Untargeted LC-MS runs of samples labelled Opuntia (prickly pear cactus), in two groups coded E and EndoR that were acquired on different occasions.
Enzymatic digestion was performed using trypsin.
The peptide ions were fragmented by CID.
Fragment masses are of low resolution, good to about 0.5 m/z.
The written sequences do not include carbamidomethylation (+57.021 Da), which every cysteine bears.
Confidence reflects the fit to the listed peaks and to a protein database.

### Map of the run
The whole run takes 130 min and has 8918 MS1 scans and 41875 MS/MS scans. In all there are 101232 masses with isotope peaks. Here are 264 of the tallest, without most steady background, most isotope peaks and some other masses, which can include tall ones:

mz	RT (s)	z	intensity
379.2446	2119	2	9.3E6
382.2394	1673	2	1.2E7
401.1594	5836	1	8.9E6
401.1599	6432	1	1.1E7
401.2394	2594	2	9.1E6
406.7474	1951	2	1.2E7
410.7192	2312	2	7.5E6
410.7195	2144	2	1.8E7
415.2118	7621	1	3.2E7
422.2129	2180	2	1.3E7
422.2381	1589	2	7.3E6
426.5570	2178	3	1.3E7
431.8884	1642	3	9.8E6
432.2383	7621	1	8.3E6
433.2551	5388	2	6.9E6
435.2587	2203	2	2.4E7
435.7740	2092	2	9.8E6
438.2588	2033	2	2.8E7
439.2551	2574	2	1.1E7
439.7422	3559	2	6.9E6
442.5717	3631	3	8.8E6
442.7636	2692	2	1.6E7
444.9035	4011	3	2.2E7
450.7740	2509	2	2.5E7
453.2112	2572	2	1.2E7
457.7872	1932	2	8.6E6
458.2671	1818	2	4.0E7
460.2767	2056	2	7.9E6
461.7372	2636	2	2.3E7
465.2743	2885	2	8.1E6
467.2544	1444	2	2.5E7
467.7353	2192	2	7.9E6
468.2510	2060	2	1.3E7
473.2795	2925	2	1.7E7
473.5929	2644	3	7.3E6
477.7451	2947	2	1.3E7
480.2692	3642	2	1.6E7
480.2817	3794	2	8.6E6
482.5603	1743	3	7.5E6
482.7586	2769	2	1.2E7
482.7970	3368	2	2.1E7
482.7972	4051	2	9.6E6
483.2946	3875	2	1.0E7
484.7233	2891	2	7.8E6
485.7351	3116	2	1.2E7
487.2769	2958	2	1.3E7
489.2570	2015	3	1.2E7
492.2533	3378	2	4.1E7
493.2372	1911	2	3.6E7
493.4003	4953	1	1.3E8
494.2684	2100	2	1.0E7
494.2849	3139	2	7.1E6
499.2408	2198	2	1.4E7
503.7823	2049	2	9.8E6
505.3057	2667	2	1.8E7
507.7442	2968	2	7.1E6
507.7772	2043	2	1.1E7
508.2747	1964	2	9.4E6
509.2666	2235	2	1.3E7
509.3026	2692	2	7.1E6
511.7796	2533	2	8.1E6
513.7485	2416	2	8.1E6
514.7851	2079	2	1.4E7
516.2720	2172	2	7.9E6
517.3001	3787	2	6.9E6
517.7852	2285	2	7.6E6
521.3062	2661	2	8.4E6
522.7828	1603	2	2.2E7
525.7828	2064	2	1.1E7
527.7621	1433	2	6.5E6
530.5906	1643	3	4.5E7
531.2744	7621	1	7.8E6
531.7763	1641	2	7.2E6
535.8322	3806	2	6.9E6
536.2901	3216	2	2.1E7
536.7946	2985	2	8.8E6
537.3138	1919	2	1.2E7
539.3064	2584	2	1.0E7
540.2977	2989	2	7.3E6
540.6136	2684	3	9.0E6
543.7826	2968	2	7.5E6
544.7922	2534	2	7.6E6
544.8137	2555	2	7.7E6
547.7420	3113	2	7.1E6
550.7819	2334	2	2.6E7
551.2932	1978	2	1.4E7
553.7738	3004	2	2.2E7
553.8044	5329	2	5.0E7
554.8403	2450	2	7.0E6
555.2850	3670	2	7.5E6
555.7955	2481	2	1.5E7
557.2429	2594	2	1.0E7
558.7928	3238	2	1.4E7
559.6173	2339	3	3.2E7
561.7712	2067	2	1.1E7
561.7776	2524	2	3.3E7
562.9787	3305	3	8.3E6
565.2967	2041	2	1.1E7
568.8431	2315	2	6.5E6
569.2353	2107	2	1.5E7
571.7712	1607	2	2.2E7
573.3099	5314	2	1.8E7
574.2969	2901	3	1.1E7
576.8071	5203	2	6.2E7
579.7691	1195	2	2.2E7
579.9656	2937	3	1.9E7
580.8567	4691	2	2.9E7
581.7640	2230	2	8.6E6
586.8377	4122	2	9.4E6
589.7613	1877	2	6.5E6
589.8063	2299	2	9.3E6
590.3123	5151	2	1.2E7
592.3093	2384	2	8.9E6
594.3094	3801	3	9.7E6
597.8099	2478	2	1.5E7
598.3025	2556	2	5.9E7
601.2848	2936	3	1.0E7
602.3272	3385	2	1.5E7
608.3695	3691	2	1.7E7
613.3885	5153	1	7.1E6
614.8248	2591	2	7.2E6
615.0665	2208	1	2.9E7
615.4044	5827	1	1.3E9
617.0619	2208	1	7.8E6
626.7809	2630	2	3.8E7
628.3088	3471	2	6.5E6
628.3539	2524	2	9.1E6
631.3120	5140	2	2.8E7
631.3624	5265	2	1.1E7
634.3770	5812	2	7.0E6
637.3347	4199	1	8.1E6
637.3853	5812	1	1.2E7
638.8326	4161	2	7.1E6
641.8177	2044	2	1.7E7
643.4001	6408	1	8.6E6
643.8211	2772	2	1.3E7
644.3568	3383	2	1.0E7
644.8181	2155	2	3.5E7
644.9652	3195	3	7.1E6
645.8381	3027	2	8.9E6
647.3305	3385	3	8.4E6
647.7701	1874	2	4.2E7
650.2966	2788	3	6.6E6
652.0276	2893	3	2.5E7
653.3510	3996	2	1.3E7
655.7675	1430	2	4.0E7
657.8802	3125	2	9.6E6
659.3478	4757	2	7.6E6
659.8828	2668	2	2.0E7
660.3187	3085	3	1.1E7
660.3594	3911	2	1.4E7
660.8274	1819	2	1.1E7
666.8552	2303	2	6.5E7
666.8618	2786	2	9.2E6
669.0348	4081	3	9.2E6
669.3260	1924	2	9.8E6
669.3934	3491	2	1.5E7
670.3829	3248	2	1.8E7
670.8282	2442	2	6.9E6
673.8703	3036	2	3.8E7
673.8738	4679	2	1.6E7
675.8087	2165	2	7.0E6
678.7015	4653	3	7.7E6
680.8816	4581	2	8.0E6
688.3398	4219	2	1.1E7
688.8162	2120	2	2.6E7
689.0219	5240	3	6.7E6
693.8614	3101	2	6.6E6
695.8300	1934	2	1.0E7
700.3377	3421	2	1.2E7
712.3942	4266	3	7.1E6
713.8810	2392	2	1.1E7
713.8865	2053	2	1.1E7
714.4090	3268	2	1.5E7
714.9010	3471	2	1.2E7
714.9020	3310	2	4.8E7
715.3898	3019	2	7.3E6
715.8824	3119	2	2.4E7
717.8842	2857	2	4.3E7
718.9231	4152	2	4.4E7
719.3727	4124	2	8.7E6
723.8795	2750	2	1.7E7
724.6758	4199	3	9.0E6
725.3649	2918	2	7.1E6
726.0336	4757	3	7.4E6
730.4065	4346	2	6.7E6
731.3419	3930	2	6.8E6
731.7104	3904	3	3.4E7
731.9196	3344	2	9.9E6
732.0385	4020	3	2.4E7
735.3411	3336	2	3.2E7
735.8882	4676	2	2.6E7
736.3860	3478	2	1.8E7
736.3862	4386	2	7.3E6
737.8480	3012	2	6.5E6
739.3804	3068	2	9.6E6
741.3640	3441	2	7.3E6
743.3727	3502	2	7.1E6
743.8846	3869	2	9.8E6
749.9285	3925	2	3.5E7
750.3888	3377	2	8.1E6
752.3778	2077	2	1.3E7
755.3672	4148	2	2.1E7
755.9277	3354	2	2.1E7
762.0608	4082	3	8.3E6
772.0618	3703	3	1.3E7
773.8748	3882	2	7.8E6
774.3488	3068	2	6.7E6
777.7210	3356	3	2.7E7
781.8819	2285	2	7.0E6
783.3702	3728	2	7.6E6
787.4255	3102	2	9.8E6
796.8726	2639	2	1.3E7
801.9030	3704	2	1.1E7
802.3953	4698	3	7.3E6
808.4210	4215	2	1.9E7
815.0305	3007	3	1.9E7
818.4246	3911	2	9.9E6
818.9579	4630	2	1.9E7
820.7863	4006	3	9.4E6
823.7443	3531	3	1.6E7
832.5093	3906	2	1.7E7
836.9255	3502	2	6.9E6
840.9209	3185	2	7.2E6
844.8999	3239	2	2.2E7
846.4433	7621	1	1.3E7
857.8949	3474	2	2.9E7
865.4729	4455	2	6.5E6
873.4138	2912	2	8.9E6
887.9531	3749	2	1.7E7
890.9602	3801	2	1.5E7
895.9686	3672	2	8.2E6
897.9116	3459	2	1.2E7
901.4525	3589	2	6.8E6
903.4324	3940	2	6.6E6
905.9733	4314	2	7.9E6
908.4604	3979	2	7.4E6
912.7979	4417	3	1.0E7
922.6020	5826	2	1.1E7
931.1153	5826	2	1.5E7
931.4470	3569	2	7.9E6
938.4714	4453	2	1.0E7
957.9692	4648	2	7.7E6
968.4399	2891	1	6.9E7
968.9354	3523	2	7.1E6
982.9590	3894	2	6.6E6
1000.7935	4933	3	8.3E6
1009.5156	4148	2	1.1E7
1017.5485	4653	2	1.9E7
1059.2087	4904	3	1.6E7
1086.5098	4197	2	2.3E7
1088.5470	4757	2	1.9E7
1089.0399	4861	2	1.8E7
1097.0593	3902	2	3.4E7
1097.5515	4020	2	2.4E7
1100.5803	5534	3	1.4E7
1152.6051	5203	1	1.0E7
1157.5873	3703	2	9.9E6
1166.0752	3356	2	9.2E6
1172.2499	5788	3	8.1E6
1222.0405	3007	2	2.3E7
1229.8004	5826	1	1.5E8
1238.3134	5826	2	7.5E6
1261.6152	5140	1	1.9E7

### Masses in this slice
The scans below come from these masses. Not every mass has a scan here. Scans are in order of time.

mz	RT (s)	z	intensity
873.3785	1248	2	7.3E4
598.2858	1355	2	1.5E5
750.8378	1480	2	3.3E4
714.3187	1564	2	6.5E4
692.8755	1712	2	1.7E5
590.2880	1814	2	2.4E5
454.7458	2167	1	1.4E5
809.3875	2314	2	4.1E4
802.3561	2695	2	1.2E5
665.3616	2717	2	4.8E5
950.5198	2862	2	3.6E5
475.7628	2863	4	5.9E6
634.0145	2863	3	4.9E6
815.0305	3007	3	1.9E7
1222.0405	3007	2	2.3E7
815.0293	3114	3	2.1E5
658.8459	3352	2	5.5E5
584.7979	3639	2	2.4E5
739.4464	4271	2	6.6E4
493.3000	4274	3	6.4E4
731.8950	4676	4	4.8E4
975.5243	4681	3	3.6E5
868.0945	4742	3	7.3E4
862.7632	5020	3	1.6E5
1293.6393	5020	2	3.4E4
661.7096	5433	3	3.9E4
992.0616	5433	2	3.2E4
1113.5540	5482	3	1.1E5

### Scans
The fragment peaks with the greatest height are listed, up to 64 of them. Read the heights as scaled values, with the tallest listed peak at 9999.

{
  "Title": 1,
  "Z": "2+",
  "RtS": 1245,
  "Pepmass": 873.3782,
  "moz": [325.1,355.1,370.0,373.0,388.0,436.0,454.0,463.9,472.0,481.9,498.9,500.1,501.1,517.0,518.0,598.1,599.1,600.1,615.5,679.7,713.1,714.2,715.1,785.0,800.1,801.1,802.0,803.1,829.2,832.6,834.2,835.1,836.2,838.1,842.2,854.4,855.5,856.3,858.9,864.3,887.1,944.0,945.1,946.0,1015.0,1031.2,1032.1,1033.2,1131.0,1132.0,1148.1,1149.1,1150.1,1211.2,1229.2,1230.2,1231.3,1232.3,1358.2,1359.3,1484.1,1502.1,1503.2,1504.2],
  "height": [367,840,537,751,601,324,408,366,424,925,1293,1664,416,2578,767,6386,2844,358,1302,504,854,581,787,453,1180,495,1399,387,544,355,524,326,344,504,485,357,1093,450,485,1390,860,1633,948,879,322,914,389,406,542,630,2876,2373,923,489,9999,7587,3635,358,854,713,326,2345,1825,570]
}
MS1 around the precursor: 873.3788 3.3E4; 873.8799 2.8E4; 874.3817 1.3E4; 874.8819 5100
Leading candidate: SGNEEPTSGSSDPQEPK (0.99)
Annotated peaks:
m/z 373.0: y3
m/z 598.1: y5
m/z 713.1: y6
m/z 800.1: y7
m/z 887.1: y8
m/z 944.0: y9
m/z 1031.2: y10
m/z 1229.2: y12
m/z 615.5: y12(2+)
m/z 1358.2: y13
m/z 679.7: y13(2+)
m/z 388.0: b4
m/z 517.0: b5
m/z 715.1: b7
m/z 802.0: b8
m/z 858.9: b9
m/z 1033.2: b11
m/z 1148.1: b12
m/z 1502.1: b15
m/z 1211.2: y12-H2O
m/z 370.0: b4-H2O
m/z 498.9: b5-H2O
m/z 500.1: b5-NH3
m/z 785.0: b8-NH3
m/z 842.2: b9-NH3
m/z 1015.0: b11-H2O
m/z 1131.0: b12-NH3
m/z 864.3: precursor-H2O(2+)
m/z 518.0: b5 iso1
m/z 599.1: y5 iso1
m/z 803.1: b8 iso1
m/z 945.1: y9 iso1
m/z 1032.1: y10 iso1
m/z 1149.1: b12 iso1
m/z 1230.2: y12 iso1
m/z 1359.3: y13 iso1
m/z 1503.2: b15 iso1

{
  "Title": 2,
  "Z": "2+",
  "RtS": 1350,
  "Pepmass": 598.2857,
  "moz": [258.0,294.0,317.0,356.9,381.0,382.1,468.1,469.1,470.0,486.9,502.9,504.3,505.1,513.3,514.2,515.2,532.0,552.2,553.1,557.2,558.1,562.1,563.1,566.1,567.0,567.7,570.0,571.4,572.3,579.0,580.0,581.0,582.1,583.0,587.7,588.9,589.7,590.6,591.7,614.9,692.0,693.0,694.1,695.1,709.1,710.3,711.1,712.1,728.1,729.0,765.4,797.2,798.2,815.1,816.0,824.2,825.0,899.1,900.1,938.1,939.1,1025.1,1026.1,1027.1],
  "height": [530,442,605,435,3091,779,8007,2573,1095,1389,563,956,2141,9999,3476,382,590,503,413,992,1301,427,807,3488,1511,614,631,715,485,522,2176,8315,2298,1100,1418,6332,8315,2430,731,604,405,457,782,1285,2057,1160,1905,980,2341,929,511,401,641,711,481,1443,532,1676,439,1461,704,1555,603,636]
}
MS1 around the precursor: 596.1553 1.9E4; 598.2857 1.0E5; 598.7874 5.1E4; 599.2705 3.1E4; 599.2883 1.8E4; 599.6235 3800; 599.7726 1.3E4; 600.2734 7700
Leading candidate: GLSNDQISSM[Oxidation]K (0.99)
Annotated peaks:
m/z 294.0: y2
m/z 381.0: y3
m/z 468.1: y4
m/z 581.0: y5
m/z 709.1: y6
m/z 824.2: y7
m/z 938.1: y8
m/z 1025.1: y9
m/z 513.3: y9(2+)
m/z 258.0: b3
m/z 486.9: b5
m/z 614.9: b6
m/z 728.1: b7
m/z 815.1: b8
m/z 563.1: y5-H2O
m/z 692.0: y6-NH3
m/z 711.1: b7-NH3
m/z 797.2: b8-H2O
m/z 798.2: b8-NH3
m/z 588.9: precursor-H2O(2+)
m/z 382.1: y3 iso1
m/z 469.1: y4 iso1
m/z 582.1: y5 iso1
m/z 710.3: y6 iso1
m/z 712.1: b7-NH3 iso1
m/z 729.0: b7 iso1
m/z 816.0: b8 iso1
m/z 825.0: y7 iso1
m/z 939.1: y8 iso1
m/z 1026.1: y9 iso1

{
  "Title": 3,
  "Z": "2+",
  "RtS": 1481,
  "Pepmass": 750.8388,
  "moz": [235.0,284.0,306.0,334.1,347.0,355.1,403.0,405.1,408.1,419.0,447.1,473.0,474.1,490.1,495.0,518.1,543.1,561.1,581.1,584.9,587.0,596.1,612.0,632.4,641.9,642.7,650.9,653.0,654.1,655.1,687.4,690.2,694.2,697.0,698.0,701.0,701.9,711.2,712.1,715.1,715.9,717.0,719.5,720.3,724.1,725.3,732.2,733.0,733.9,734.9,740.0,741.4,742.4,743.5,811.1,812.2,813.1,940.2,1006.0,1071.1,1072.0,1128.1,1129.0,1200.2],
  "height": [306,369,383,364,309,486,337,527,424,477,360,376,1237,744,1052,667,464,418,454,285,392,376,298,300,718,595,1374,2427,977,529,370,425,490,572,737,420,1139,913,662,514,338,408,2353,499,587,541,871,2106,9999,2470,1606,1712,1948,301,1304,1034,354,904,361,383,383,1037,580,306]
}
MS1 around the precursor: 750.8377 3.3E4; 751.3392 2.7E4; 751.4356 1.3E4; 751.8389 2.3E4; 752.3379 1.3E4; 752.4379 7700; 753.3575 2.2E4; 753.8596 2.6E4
Leading candidate: ISTAGMEASGTSNM[Oxidation]K (0.99)
Annotated peaks:
m/z 408.1: y3
m/z 495.0: y4
m/z 596.1: y5
m/z 653.0: y6
m/z 740.0: y7
m/z 811.1: y8
m/z 940.2: y9
m/z 1128.1: y11
m/z 650.9: y13(2+)
m/z 561.1: b6
m/z 690.2: b7
m/z 284.0: b3-H2O
m/z 355.1: b4-H2O
m/z 543.1: b6-H2O
m/z 741.4: precursor-H2O(2+)
m/z 742.4: precursor-NH3(2+)
m/z 654.1: y6 iso1
m/z 1129.0: y11 iso1

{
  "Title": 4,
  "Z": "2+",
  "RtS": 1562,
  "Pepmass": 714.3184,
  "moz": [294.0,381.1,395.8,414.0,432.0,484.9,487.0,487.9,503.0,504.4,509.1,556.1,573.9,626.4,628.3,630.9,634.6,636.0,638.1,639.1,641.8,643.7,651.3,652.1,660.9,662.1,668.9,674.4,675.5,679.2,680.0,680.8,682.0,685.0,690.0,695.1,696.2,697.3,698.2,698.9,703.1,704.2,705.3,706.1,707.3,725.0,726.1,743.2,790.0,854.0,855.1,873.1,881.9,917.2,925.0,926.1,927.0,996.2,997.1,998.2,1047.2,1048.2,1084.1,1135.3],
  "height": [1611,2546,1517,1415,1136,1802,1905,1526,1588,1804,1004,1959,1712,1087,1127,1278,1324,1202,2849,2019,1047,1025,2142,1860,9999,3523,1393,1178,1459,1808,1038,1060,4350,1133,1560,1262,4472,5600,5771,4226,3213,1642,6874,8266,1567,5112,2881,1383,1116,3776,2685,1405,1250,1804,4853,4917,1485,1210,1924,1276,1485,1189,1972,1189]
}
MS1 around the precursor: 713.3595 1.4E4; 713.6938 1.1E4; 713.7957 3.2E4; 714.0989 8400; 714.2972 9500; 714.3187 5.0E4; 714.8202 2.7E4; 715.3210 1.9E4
Leading candidate: SADASAAESEQSFK (0.99)
Annotated peaks:
m/z 294.0: y2
m/z 381.1: y3
m/z 509.1: y4
m/z 638.1: y5
m/z 725.0: y6
m/z 854.0: y7
m/z 925.0: y8
m/z 996.2: y9
m/z 432.0: b5
m/z 503.0: b6
m/z 573.9: b7
m/z 703.1: b8
m/z 790.0: b9
m/z 1047.2: b11
m/z 414.0: b5-H2O
m/z 484.9: b6-H2O
m/z 556.1: b7-H2O
m/z 685.0: b8-H2O
m/z 705.3: precursor-H2O(2+)
m/z 704.2: b8 iso1
m/z 726.1: y6 iso1
m/z 1048.2: b11 iso1

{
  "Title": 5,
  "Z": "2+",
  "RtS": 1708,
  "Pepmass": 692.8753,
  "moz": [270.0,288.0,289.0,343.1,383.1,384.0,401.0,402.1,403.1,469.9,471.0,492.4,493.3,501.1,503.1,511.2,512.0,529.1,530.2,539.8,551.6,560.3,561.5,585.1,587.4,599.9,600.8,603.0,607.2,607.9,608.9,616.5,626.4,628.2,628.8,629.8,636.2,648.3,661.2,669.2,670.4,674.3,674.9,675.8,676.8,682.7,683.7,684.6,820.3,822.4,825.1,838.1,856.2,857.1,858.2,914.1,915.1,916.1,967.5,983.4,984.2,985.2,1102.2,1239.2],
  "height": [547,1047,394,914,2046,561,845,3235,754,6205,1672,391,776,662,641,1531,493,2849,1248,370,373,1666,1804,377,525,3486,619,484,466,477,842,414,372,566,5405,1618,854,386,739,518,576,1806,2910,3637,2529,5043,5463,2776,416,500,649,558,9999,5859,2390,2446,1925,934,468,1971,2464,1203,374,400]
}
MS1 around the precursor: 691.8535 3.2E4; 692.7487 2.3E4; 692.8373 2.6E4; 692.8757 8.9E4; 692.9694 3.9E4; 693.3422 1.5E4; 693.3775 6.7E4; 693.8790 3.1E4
Leading candidate: SVTLQPAQGTPSAK (0.99)
Annotated peaks:
m/z 402.1: y4
m/z 503.1: y5
m/z 560.3: y6
m/z 856.2: y9
m/z 984.2: y10
m/z 599.9: y12(2+)
m/z 288.0: b3
m/z 401.0: b4
m/z 529.1: b5
m/z 626.4: b6
m/z 825.1: b8
m/z 983.4: b10
m/z 967.5: y10-NH3
m/z 270.0: b3-H2O
m/z 383.1: b4-H2O
m/z 511.2: b5-H2O
m/z 501.1: a5
m/z 669.2: a7
m/z 683.7: precursor-H2O(2+)
m/z 403.1: y4 iso1
m/z 530.2: b5 iso1
m/z 857.1: y9 iso1
m/z 985.2: y10 iso1

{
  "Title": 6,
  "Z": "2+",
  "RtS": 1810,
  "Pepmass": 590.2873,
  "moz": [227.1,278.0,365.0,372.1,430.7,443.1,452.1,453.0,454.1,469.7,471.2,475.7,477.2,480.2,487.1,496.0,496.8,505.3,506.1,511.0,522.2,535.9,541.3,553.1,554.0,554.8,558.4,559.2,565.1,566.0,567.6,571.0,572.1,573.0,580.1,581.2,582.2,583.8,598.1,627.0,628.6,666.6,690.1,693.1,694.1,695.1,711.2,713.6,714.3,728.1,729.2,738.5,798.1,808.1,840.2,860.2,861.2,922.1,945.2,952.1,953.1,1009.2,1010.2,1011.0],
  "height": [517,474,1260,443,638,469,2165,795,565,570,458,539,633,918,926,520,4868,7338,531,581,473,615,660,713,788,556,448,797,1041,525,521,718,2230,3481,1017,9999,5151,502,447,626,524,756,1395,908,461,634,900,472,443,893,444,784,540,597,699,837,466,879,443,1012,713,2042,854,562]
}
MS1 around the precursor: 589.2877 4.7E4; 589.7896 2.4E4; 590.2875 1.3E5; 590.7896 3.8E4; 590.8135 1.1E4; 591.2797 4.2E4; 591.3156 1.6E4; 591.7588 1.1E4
Compared with scan 2, the neutral mass is about 16.00 Da lighter. The peaks in common include scan 2's b5 and b7. Shifted by that mass: scan 2's y2 to 278.0, y3 to 365.0, y4 to 452.1, y5 to 565.1, y6 to 693.1.
Leading candidate: GLSNDQISSMK (0.99)
Annotated peaks:
m/z 278.0: y2
m/z 365.0: y3
m/z 452.1: y4
m/z 565.1: y5
m/z 693.1: y6
m/z 808.1: y7
m/z 922.1: y8
m/z 1009.2: y9
m/z 505.3: y9(2+)
m/z 372.1: b4
m/z 487.1: b5
m/z 728.1: b7
m/z 598.1: b6-NH3
m/z 711.2: b7-NH3
m/z 798.1: b8-NH3
m/z 581.2: precursor-H2O(2+)
m/z 453.0: y4 iso1
m/z 566.0: y5 iso1
m/z 694.1: y6 iso1
m/z 729.2: b7 iso1
m/z 1010.2: y9 iso1

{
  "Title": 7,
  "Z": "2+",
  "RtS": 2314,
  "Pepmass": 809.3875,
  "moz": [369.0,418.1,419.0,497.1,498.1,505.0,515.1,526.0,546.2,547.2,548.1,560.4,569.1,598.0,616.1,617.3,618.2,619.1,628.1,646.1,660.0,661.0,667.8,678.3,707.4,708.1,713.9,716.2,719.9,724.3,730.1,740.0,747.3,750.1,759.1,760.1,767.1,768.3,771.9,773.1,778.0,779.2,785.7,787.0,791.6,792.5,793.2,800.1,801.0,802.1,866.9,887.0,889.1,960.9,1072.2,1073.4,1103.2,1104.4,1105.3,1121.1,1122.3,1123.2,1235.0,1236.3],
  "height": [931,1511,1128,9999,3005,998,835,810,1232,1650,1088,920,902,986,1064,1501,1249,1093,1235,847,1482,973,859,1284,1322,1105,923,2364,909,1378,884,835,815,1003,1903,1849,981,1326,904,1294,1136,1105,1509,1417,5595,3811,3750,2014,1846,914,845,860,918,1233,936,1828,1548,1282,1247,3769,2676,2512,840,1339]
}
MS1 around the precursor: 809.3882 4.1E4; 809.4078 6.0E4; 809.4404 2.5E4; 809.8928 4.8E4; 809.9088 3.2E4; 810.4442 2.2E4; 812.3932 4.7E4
Leading candidate: SVNDVNTEVIEGDAR (0.99)
Annotated peaks:
m/z 418.1: y4
m/z 547.2: y5
m/z 660.0: y6
m/z 759.1: y7
m/z 1103.2: y10
m/z 716.2: y13(2+)
m/z 515.1: b5
m/z 730.1: b7
m/z 497.1: b5-H2O
m/z 800.1: precursor-H2O(2+)
m/z 498.1: b5-H2O iso1
m/z 1104.4: y10 iso1

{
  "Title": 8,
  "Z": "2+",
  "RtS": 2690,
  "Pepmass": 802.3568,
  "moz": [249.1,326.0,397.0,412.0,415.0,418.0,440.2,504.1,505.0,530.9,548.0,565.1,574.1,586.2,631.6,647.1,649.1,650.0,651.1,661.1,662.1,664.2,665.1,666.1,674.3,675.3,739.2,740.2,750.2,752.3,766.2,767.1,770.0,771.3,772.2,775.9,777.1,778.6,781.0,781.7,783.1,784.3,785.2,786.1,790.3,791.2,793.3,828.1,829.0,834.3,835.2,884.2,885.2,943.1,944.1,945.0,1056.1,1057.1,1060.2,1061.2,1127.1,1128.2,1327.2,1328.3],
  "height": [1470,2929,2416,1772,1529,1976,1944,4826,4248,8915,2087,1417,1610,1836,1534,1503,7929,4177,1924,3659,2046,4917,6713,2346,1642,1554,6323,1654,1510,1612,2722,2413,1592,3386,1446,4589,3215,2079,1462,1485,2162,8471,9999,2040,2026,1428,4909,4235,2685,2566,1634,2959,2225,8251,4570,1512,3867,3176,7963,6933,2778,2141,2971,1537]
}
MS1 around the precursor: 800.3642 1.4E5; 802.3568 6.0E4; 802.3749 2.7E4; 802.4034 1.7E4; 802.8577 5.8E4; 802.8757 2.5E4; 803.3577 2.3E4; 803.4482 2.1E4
Leading candidate: YIAEALDYCSGEGR (0.99)
Annotated peaks:
m/z 418.0: y4
m/z 505.0: y5
m/z 665.1: y6
m/z 828.1: y7
m/z 943.1: y8
m/z 1056.1: y9
m/z 1127.1: y10
m/z 664.2: y12(2+)
m/z 548.0: b5
m/z 661.1: b6
m/z 793.3: precursor-H2O(2+)
m/z 662.1: b6 iso1
m/z 666.1: y6 iso1
m/z 829.0: y7 iso1
m/z 944.1: y8 iso1
m/z 1057.1: y9 iso1
m/z 1128.2: y10 iso1

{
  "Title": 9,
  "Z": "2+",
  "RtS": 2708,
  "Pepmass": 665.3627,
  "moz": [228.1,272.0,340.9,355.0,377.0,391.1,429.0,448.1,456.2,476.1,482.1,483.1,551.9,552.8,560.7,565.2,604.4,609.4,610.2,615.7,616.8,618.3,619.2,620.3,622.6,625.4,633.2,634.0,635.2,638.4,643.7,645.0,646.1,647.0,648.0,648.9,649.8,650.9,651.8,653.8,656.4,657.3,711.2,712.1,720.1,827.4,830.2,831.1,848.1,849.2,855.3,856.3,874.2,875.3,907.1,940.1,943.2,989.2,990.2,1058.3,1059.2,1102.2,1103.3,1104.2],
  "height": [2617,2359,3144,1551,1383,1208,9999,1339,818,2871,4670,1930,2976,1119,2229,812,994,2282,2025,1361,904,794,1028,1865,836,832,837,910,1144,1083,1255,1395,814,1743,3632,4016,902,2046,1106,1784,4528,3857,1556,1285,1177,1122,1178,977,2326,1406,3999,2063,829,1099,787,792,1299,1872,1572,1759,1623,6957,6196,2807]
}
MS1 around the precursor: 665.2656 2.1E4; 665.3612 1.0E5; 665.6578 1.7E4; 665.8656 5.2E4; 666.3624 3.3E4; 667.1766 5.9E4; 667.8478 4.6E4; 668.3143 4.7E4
Leading candidate: VQIDYTQPIPR (0.99)
Annotated peaks:
m/z 272.0: y2
m/z 482.1: y4
m/z 711.2: y6
m/z 874.2: y7
m/z 989.2: y8
m/z 1102.2: y9
m/z 551.9: y9(2+)
m/z 615.7: y10(2+)
m/z 228.1: b2
m/z 340.9: b3
m/z 456.2: b4
m/z 619.2: b5
m/z 720.1: b6
m/z 848.1: b7
m/z 1058.3: b9
m/z 830.2: b7-H2O
m/z 656.4: precursor-H2O(2+)
m/z 483.1: y4 iso1
m/z 849.2: b7 iso1

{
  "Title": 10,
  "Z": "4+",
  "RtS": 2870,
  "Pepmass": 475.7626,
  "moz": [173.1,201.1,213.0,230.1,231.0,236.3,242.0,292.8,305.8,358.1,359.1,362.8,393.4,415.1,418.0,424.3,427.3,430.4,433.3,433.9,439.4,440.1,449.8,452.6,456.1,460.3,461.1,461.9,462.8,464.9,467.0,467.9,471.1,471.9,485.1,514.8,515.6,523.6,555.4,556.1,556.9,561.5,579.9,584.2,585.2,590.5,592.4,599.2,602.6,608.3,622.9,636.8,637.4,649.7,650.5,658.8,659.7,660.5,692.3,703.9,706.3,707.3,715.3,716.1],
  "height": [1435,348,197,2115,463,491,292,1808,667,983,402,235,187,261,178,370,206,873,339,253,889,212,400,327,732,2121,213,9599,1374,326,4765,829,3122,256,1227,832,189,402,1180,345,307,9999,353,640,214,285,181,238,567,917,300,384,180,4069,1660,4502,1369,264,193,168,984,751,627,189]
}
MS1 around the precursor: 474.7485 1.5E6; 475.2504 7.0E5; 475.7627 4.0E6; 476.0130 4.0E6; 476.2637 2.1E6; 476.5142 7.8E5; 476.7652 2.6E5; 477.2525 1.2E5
Leading candidate: SLNDHHVLLEGTLLKPN (0.99)
Annotated peaks:
m/z 230.1: y2
m/z 358.1: y3
m/z 471.1: y4
m/z 292.8: y5(2+)
m/z 201.1: b2
m/z 579.9: b10(2+)
m/z 608.3: b11(2+)
m/z 658.8: b12(2+)
m/z 715.3: b13(2+)
m/z 649.7: b12-H2O(2+)
m/z 706.3: b13-H2O(2+)
m/z 173.1: a2

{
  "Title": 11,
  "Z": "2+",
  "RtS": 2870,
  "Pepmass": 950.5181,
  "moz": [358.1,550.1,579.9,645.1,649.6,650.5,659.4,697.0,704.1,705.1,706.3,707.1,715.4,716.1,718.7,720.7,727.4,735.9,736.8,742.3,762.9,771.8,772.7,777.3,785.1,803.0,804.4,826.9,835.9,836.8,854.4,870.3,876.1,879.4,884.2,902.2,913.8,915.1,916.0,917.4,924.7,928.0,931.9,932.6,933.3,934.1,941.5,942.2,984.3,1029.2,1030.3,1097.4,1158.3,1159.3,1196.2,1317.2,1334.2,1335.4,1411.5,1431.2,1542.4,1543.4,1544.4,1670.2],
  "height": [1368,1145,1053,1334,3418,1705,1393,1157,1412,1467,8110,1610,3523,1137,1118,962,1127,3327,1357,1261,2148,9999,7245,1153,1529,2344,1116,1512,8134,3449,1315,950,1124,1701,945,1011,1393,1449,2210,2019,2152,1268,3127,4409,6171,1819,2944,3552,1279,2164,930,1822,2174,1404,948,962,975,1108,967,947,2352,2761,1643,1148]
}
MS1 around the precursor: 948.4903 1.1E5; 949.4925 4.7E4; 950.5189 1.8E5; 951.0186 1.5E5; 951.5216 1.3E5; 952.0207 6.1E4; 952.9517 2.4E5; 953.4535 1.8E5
Leading candidate: SLNDHHVLLEGTLLKPN (0.99)
Annotated peaks:
m/z 984.3: y9
m/z 1097.4: y10
m/z 735.9: y13(2+)
m/z 704.1: b6
m/z 803.0: b7
m/z 1029.2: b9
m/z 1158.3: b10
m/z 715.4: b13(2+)
m/z 771.8: b14(2+)
m/z 835.9: b15(2+)
m/z 884.2: b16(2+)
m/z 785.1: b7-H2O
m/z 1411.5: b13-H2O
m/z 942.2: precursor-NH3(2+)
m/z 1030.3: b9 iso1
m/z 1159.3: b10 iso1

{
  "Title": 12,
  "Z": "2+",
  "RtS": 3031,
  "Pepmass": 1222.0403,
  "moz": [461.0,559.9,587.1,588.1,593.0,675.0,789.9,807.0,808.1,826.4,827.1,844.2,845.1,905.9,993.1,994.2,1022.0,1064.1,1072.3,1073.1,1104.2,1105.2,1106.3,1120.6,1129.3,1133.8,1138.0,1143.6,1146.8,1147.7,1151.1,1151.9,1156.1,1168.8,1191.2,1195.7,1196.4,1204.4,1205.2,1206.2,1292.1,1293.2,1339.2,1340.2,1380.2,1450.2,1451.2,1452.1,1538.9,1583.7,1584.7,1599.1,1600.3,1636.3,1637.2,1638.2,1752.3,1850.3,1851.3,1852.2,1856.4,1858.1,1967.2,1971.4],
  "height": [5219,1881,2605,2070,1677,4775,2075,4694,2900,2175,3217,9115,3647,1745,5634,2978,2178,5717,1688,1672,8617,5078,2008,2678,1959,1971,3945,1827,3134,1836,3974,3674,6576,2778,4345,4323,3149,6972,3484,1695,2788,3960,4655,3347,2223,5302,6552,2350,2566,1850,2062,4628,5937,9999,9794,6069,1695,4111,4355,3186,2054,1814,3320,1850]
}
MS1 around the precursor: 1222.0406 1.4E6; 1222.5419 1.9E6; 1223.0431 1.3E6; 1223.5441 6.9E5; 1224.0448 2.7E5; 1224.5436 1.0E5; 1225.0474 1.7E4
Leading candidate: WLATDKEPYSTSASVDVDCNAN (0.99)
Annotated peaks:
m/z 593.0: y5
m/z 807.0: y7
m/z 905.9: y8
m/z 993.1: y9
m/z 1064.1: y10
m/z 1151.1: y11
m/z 1339.2: y13
m/z 1856.4: y17
m/z 1971.4: y18
m/z 1072.3: y20(2+)
m/z 1129.3: y21(2+)
m/z 587.1: b5
m/z 844.2: b7
m/z 1104.2: b9
m/z 1191.2: b10
m/z 1450.2: b13
m/z 789.9: y7-NH3
m/z 827.1: b7-NH3
m/z 808.1: y7 iso1
m/z 845.1: b7 iso1
m/z 994.2: y9 iso1
m/z 1105.2: b9 iso1
m/z 1340.2: y13 iso1

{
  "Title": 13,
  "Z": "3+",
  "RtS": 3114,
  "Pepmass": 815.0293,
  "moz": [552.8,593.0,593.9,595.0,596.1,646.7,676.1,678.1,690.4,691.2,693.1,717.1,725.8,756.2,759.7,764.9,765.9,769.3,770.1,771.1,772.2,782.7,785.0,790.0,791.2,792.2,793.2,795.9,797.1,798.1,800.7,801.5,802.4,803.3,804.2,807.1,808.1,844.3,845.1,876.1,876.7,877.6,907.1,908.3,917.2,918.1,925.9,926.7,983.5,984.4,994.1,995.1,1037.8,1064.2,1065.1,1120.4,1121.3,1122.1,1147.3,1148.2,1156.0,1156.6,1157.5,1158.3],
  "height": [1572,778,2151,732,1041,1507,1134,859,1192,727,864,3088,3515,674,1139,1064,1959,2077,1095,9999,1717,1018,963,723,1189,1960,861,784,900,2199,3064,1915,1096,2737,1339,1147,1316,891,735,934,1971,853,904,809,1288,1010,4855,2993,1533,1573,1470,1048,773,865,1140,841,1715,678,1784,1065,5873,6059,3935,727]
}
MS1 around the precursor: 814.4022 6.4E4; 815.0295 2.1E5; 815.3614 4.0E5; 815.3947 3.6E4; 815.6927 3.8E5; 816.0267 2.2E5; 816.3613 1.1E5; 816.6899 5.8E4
Leading candidate: WLATDKEPYSTSASVDVDCNAN (0.99)
Annotated peaks:
m/z 593.0: y5
m/z 807.1: y7
m/z 552.8: b9(2+)
m/z 690.4: b12(2+)
m/z 725.8: b13(2+)
m/z 769.3: b14(2+)
m/z 876.7: b16(2+)
m/z 925.9: b17(2+)
m/z 983.5: b18(2+)
m/z 1156.0: b21(2+)
m/z 717.1: b13-H2O(2+)

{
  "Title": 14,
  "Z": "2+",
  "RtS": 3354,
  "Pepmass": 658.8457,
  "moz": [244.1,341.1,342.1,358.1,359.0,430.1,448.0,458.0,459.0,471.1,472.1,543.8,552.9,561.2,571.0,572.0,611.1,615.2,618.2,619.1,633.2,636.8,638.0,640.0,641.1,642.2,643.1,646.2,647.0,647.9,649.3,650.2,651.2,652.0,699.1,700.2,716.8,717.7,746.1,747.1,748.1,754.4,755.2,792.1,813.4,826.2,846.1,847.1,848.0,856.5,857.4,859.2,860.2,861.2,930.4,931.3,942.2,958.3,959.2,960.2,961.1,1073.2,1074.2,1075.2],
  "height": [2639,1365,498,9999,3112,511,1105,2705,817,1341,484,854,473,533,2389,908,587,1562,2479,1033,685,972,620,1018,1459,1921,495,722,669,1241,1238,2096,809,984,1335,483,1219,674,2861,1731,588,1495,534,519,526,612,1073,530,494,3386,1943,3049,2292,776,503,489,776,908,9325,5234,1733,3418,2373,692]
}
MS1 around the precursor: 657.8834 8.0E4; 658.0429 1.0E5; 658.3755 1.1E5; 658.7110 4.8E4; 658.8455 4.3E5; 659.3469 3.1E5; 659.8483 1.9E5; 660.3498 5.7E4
Leading candidate: DDQVIQFINPK (0.99)
Annotated peaks:
m/z 244.1: y2
m/z 358.1: y3
m/z 471.1: y4
m/z 618.2: y5
m/z 746.1: y6
m/z 859.2: y7
m/z 958.3: y8
m/z 543.8: y9(2+)
m/z 458.0: b4
m/z 571.0: b5
m/z 699.1: b6
m/z 846.1: b7
m/z 959.2: b8
m/z 1073.2: b9
m/z 942.2: b8-NH3
m/z 341.1: b3-H2O or y3-NH3
m/z 459.0: b4 iso1
m/z 472.1: y4 iso1
m/z 572.0: b5 iso1
m/z 619.1: y5 iso1
m/z 700.2: b6 iso1
m/z 747.1: y6 iso1
m/z 847.1: b7 iso1
m/z 960.2: b8 iso1
m/z 1074.2: b9 iso1

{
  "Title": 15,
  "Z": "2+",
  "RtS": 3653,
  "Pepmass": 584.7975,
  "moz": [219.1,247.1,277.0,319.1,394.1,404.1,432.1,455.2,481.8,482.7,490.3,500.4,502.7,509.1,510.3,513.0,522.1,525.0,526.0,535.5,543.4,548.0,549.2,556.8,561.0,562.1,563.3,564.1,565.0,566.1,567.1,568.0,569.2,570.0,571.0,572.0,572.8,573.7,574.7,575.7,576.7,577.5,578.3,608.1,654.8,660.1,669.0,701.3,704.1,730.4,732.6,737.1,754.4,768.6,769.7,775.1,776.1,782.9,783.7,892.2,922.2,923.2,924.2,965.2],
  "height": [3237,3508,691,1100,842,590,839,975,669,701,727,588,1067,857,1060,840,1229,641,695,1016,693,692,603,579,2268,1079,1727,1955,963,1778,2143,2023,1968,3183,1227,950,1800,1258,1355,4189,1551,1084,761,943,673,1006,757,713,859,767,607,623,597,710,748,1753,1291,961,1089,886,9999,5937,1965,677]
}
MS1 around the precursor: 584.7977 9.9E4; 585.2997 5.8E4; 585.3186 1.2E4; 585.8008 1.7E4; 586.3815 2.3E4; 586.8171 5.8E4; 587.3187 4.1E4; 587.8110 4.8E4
Leading candidate: VFFDVEIDGK (0.99)
Annotated peaks:
m/z 319.1: y3
m/z 432.1: y4
m/z 561.0: y5
m/z 660.1: y6
m/z 775.1: y7
m/z 922.2: y8
m/z 247.1: b2
m/z 394.1: b3
m/z 509.1: b4
m/z 608.1: b5
m/z 737.1: b6
m/z 965.2: b8
m/z 219.1: a2
m/z 575.7: precursor-H2O(2+)
m/z 562.1: y5 iso1
m/z 923.2: y8 iso1

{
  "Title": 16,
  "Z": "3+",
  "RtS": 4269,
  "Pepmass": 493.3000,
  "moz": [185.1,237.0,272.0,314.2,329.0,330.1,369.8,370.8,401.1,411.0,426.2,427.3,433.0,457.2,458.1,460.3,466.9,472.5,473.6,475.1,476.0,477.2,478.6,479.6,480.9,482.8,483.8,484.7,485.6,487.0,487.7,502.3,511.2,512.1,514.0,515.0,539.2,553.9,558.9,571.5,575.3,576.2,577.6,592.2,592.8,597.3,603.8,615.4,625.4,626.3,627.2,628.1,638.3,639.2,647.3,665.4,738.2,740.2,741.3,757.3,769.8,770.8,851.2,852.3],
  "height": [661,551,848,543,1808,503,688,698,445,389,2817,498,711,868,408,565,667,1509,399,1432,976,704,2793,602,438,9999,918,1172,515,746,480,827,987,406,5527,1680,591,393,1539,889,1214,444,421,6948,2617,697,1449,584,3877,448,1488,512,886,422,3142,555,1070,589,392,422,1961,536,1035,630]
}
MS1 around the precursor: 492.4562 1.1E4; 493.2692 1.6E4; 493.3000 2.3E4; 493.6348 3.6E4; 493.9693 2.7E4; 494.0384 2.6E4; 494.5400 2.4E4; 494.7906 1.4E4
Leading candidate: ALAAVQALLLGQGPR (0.99)
Annotated peaks:
m/z 272.0: y2
m/z 329.0: y3
m/z 457.2: y4
m/z 514.0: y5
m/z 627.2: y6
m/z 740.2: y7
m/z 370.8: y7(2+)
m/z 647.3: y13(2+)
m/z 185.1: b2
m/z 625.4: b7
m/z 738.2: b8
m/z 851.2: b9
m/z 482.8: b10(2+)
m/z 511.2: b11(2+)
m/z 575.3: b12(2+)
m/z 603.8: b13(2+)
m/z 502.3: b11-H2O(2+)
m/z 426.2: b9(2+) or b5
m/z 515.0: y5 iso1
m/z 626.3: b7 iso1
m/z 628.1: y6 iso1
m/z 852.3: b9 iso1

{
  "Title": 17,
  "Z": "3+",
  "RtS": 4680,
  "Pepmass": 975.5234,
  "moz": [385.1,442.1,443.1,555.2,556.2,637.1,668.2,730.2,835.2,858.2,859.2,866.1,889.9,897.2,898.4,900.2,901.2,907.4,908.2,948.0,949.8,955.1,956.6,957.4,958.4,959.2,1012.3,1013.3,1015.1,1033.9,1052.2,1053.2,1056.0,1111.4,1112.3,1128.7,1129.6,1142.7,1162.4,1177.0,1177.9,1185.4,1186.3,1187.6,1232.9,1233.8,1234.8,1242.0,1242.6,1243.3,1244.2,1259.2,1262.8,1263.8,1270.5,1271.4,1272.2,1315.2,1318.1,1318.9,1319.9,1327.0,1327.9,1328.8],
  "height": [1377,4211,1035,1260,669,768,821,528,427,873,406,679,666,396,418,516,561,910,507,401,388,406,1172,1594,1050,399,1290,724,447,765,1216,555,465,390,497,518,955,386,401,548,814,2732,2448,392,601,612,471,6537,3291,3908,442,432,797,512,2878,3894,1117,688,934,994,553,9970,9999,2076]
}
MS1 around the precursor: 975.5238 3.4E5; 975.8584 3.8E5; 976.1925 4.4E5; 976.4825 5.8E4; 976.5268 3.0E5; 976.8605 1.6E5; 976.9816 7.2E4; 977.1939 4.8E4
Leading candidate: VIQFLEKPGGADLEGMQVDTQILGLPR (0.98)
Annotated peaks:
m/z 385.1: y3
m/z 442.1: y4
m/z 555.2: y5
m/z 668.2: y6
m/z 897.2: y8
m/z 1111.4: y10
m/z 835.2: y15(2+)
m/z 1033.9: y20(2+)
m/z 1162.4: y22(2+)
m/z 730.2: b6
m/z 858.2: b7
m/z 907.4: b17(2+)
m/z 1185.4: b22(2+)
m/z 1242.0: b23(2+)
m/z 1270.5: b24(2+)
m/z 1327.0: b25(2+)
m/z 1318.1: b25-H2O(2+)
m/z 956.6: y18(2+) or b18(2+)
m/z 1012.3: y9 or b9
m/z 443.1: y4 iso1
m/z 859.2: b7 iso1

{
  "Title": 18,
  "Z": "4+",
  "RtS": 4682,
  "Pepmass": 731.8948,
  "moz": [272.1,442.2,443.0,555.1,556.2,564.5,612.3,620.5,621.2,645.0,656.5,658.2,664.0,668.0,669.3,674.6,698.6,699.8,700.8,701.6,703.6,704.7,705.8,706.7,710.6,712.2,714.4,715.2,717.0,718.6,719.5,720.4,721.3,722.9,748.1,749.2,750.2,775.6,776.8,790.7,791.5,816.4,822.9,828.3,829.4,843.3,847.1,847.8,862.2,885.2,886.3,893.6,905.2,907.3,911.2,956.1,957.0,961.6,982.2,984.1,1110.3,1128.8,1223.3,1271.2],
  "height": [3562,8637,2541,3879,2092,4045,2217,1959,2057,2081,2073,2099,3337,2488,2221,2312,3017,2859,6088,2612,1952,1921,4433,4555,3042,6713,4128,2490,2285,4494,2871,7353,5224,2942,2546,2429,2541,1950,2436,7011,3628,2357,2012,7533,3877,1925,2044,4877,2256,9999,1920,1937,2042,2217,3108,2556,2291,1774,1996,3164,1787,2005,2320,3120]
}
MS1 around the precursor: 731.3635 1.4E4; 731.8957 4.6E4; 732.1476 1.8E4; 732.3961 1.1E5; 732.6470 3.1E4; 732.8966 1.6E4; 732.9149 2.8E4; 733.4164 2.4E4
The same neutral mass as scan 17, at another charge and at about the same time. Shared peaks include that scan's b17(2+), y4 and y5.
Leading candidate: VIQFLEKPGGADLEGMQVDTQILGLPR (0.90)
Annotated peaks:
m/z 272.1: y2
m/z 442.2: y4
m/z 555.1: y5
m/z 620.5: y11(2+)
m/z 714.4: y13(2+)
m/z 775.6: y22(3+)
m/z 862.2: y24(3+)
m/z 843.3: b16(2+)
m/z 907.3: b17(2+)
m/z 1128.8: b21(2+)
m/z 443.0: y4 iso1

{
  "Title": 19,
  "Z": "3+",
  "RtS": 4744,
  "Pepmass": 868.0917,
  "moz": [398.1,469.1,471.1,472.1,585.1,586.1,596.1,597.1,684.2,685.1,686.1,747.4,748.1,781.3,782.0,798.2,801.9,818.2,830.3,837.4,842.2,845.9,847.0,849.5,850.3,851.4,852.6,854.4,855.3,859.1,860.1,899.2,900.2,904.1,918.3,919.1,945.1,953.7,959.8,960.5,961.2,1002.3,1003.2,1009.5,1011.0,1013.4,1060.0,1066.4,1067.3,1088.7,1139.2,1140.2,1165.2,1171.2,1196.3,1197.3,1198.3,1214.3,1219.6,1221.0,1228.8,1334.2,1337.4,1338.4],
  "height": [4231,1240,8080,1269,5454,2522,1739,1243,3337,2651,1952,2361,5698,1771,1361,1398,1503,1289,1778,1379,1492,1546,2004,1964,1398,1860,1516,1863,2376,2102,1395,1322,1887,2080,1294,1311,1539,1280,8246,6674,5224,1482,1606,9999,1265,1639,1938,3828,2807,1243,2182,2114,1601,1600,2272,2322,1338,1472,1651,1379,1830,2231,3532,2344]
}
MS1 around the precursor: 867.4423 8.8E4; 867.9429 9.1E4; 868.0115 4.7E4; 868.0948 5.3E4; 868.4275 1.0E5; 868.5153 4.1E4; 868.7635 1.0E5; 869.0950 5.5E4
Leading candidate: LGNALM[Oxidation]QDPSMSGMLENLVNPVQK (0.25); LGNALMQDPSMSGM[Oxidation]LENLVNPVQK (0.20); LGNALMQDPSM[Oxidation]SGMLENLVNPVQK (0.15)
Too few site-determining ions to place the modification firmly.
Annotated peaks, taking the likeliest candidate:
m/z 471.1: y4
m/z 585.1: y5
m/z 684.2: y6
m/z 469.1: b5
m/z 859.1: b8
m/z 782.0: b15(2+)
m/z 959.8: b18(2+)
m/z 1009.5: b19(2+)
m/z 1066.4: b20(2+)
m/z 1228.8: b23(2+)
m/z 842.2: b8-NH3
m/z 837.4: b16-H2O(2+)
m/z 1219.6: b23-H2O(2+)
m/z 472.1: y4 iso1
m/z 586.1: y5 iso1
m/z 860.1: b8 iso1

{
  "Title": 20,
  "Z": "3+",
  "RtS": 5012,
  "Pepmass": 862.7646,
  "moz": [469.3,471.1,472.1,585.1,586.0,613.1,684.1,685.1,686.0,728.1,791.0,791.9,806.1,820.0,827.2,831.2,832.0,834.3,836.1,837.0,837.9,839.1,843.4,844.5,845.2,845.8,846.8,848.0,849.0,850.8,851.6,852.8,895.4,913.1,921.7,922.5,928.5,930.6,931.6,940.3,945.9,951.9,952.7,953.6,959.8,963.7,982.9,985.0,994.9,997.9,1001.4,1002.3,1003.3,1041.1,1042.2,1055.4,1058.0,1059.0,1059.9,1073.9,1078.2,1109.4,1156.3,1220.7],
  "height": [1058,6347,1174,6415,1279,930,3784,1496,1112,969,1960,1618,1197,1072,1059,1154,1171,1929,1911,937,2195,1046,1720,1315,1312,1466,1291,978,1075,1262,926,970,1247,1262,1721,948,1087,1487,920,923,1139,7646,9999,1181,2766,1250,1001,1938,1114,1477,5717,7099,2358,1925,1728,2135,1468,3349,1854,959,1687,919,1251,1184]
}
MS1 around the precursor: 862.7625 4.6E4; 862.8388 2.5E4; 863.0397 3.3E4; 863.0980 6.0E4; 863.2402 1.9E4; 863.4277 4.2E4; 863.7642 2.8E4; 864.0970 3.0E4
Leading candidate: LGNALMQDPSMSGMLENLVNPVQK (0.90)
Annotated peaks:
m/z 471.1: y4
m/z 585.1: y5
m/z 684.1: y6
m/z 469.3: b5
m/z 843.4: b8
m/z 940.3: b9
m/z 895.4: b17(2+)
m/z 951.9: b18(2+)
m/z 1001.4: b19(2+)
m/z 1220.7: b23(2+)
m/z 472.1: y4 iso1
m/z 586.0: y5 iso1
m/z 685.1: y6 iso1

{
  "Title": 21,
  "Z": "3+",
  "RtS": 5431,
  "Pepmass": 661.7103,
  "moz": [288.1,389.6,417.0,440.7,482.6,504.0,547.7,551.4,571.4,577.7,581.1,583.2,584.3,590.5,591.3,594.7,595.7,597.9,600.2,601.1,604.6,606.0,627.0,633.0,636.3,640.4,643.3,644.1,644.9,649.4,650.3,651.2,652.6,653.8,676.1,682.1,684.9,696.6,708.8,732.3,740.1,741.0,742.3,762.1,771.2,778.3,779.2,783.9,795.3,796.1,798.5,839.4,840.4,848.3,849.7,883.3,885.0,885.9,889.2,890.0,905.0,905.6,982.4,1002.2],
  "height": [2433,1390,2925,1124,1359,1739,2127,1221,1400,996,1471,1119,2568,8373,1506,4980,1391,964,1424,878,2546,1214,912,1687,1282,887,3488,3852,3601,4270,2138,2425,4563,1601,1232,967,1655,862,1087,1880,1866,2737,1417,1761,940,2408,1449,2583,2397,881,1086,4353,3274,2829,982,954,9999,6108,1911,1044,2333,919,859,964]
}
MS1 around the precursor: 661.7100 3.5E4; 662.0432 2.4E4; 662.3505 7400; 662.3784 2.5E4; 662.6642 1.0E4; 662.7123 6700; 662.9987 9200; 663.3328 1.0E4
Leading candidate: LTPSGLLLSVLQQESEIR (0.99)
Annotated peaks:
m/z 288.1: y2
m/z 417.0: y3
m/z 504.0: y4
m/z 633.0: y5
m/z 889.2: y7
m/z 1002.2: y8
m/z 551.4: y9(2+)
m/z 594.7: y10(2+)
m/z 651.2: y11(2+)
m/z 885.0: y16(2+)
m/z 682.1: b7
m/z 795.3: b8
m/z 547.7: b11(2+)
m/z 848.3: b16(2+)
m/z 905.0: b17(2+)
m/z 839.4: b16-H2O(2+)
m/z 783.9: b15(2+) or y14-H2O(2+)
m/z 796.1: b8 iso1
m/z 890.0: y7 iso1

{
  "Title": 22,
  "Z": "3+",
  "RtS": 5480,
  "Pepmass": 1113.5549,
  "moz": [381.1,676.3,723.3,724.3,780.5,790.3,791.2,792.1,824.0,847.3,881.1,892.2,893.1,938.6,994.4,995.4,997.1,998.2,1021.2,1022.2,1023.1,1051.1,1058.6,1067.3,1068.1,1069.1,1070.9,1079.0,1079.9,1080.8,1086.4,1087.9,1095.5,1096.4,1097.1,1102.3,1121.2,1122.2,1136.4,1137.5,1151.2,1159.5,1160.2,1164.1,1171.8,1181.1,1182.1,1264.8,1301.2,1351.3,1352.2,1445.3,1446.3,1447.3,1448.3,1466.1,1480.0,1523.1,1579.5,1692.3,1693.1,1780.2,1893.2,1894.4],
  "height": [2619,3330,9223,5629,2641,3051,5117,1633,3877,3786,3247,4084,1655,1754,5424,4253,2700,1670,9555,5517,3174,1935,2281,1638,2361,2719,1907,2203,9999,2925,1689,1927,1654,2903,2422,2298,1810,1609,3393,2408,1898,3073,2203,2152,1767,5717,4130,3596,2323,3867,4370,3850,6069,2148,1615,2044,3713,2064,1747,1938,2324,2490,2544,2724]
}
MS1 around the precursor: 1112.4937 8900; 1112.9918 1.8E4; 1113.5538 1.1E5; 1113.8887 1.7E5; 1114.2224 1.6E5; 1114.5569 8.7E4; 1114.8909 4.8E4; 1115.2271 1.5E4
Leading candidate: NYNYGQAGEALGLDLLSNPDLVETDPVVSFK (0.99)
Annotated peaks:
m/z 381.1: y3
m/z 676.3: y6
m/z 791.2: y7
m/z 892.2: y8
m/z 1021.2: y9
m/z 1445.3: y13
m/z 723.3: y13(2+)
m/z 824.0: y15(2+)
m/z 994.4: y18(2+)
m/z 1079.9: y20(2+)
m/z 1136.4: y21(2+)
m/z 1171.8: y22(2+)
m/z 1264.8: y24(2+)
m/z 997.1: b9
m/z 1068.1: b10
m/z 1181.1: b11
m/z 1351.3: b13
m/z 1579.5: b15
m/z 790.3: b15(2+)
m/z 1692.3: b16
m/z 847.3: b16(2+)
m/z 1159.5: b22(2+)
m/z 1480.0: b28(2+)
m/z 1523.1: b29(2+)
m/z 1102.3: y10-H2O
m/z 1164.1: b11-NH3
m/z 881.1: b17-H2O(2+)
m/z 1051.1: y19(2+) or b10-NH3
m/z 1070.9: y20-NH3(2+) or y20-H2O(2+)
m/z 792.1: y7 iso1
m/z 893.1: y8 iso1
m/z 998.2: b9 iso1
m/z 1022.2: y9 iso1
m/z 1182.1: b11 iso1

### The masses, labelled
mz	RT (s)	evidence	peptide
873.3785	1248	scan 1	SGNEEPTSGSSDPQEPK
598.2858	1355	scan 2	GLSNDQISSM[Oxidation]K
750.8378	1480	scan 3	ISTAGMEASGTSNM[Oxidation]K
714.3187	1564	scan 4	SADASAAESEQSFK
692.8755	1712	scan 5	SVTLQPAQGTPSAK
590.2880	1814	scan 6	GLSNDQISSMK
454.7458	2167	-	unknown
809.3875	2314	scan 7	SVNDVNTEVIEGDAR
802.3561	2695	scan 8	YIAEALDYCSGEGR
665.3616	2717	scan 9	VQIDYTQPIPR
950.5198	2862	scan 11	SLNDHHVLLEGTLLKPN
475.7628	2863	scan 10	SLNDHHVLLEGTLLKPN
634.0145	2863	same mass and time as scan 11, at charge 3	SLNDHHVLLEGTLLKPN
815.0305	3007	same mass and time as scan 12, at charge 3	WLATDKEPYSTSASVDVDCNAN
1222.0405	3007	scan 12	WLATDKEPYSTSASVDVDCNAN
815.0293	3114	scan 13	WLATDKEPYSTSASVDVDCNAN
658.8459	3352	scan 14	DDQVIQFINPK
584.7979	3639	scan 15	VFFDVEIDGK
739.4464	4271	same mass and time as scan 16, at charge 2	ALAAVQALLLGQGPR
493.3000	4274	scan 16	ALAAVQALLLGQGPR
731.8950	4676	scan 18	VIQFLEKPGGADLEGMQVDTQILGLPR
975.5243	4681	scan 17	VIQFLEKPGGADLEGMQVDTQILGLPR
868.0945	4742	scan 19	LGNALM[Oxidation]QDPSMSGMLENLVNPVQK (only a guess)
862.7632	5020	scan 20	LGNALMQDPSMSGMLENLVNPVQK
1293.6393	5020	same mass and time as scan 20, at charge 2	LGNALMQDPSMSGMLENLVNPVQK
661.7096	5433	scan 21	LTPSGLLLSVLQQESEIR
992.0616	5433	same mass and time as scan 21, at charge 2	LTPSGLLLSVLQQESEIR
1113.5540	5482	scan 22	NYNYGQAGEALGLDLLSNPDLVETDPVVSFK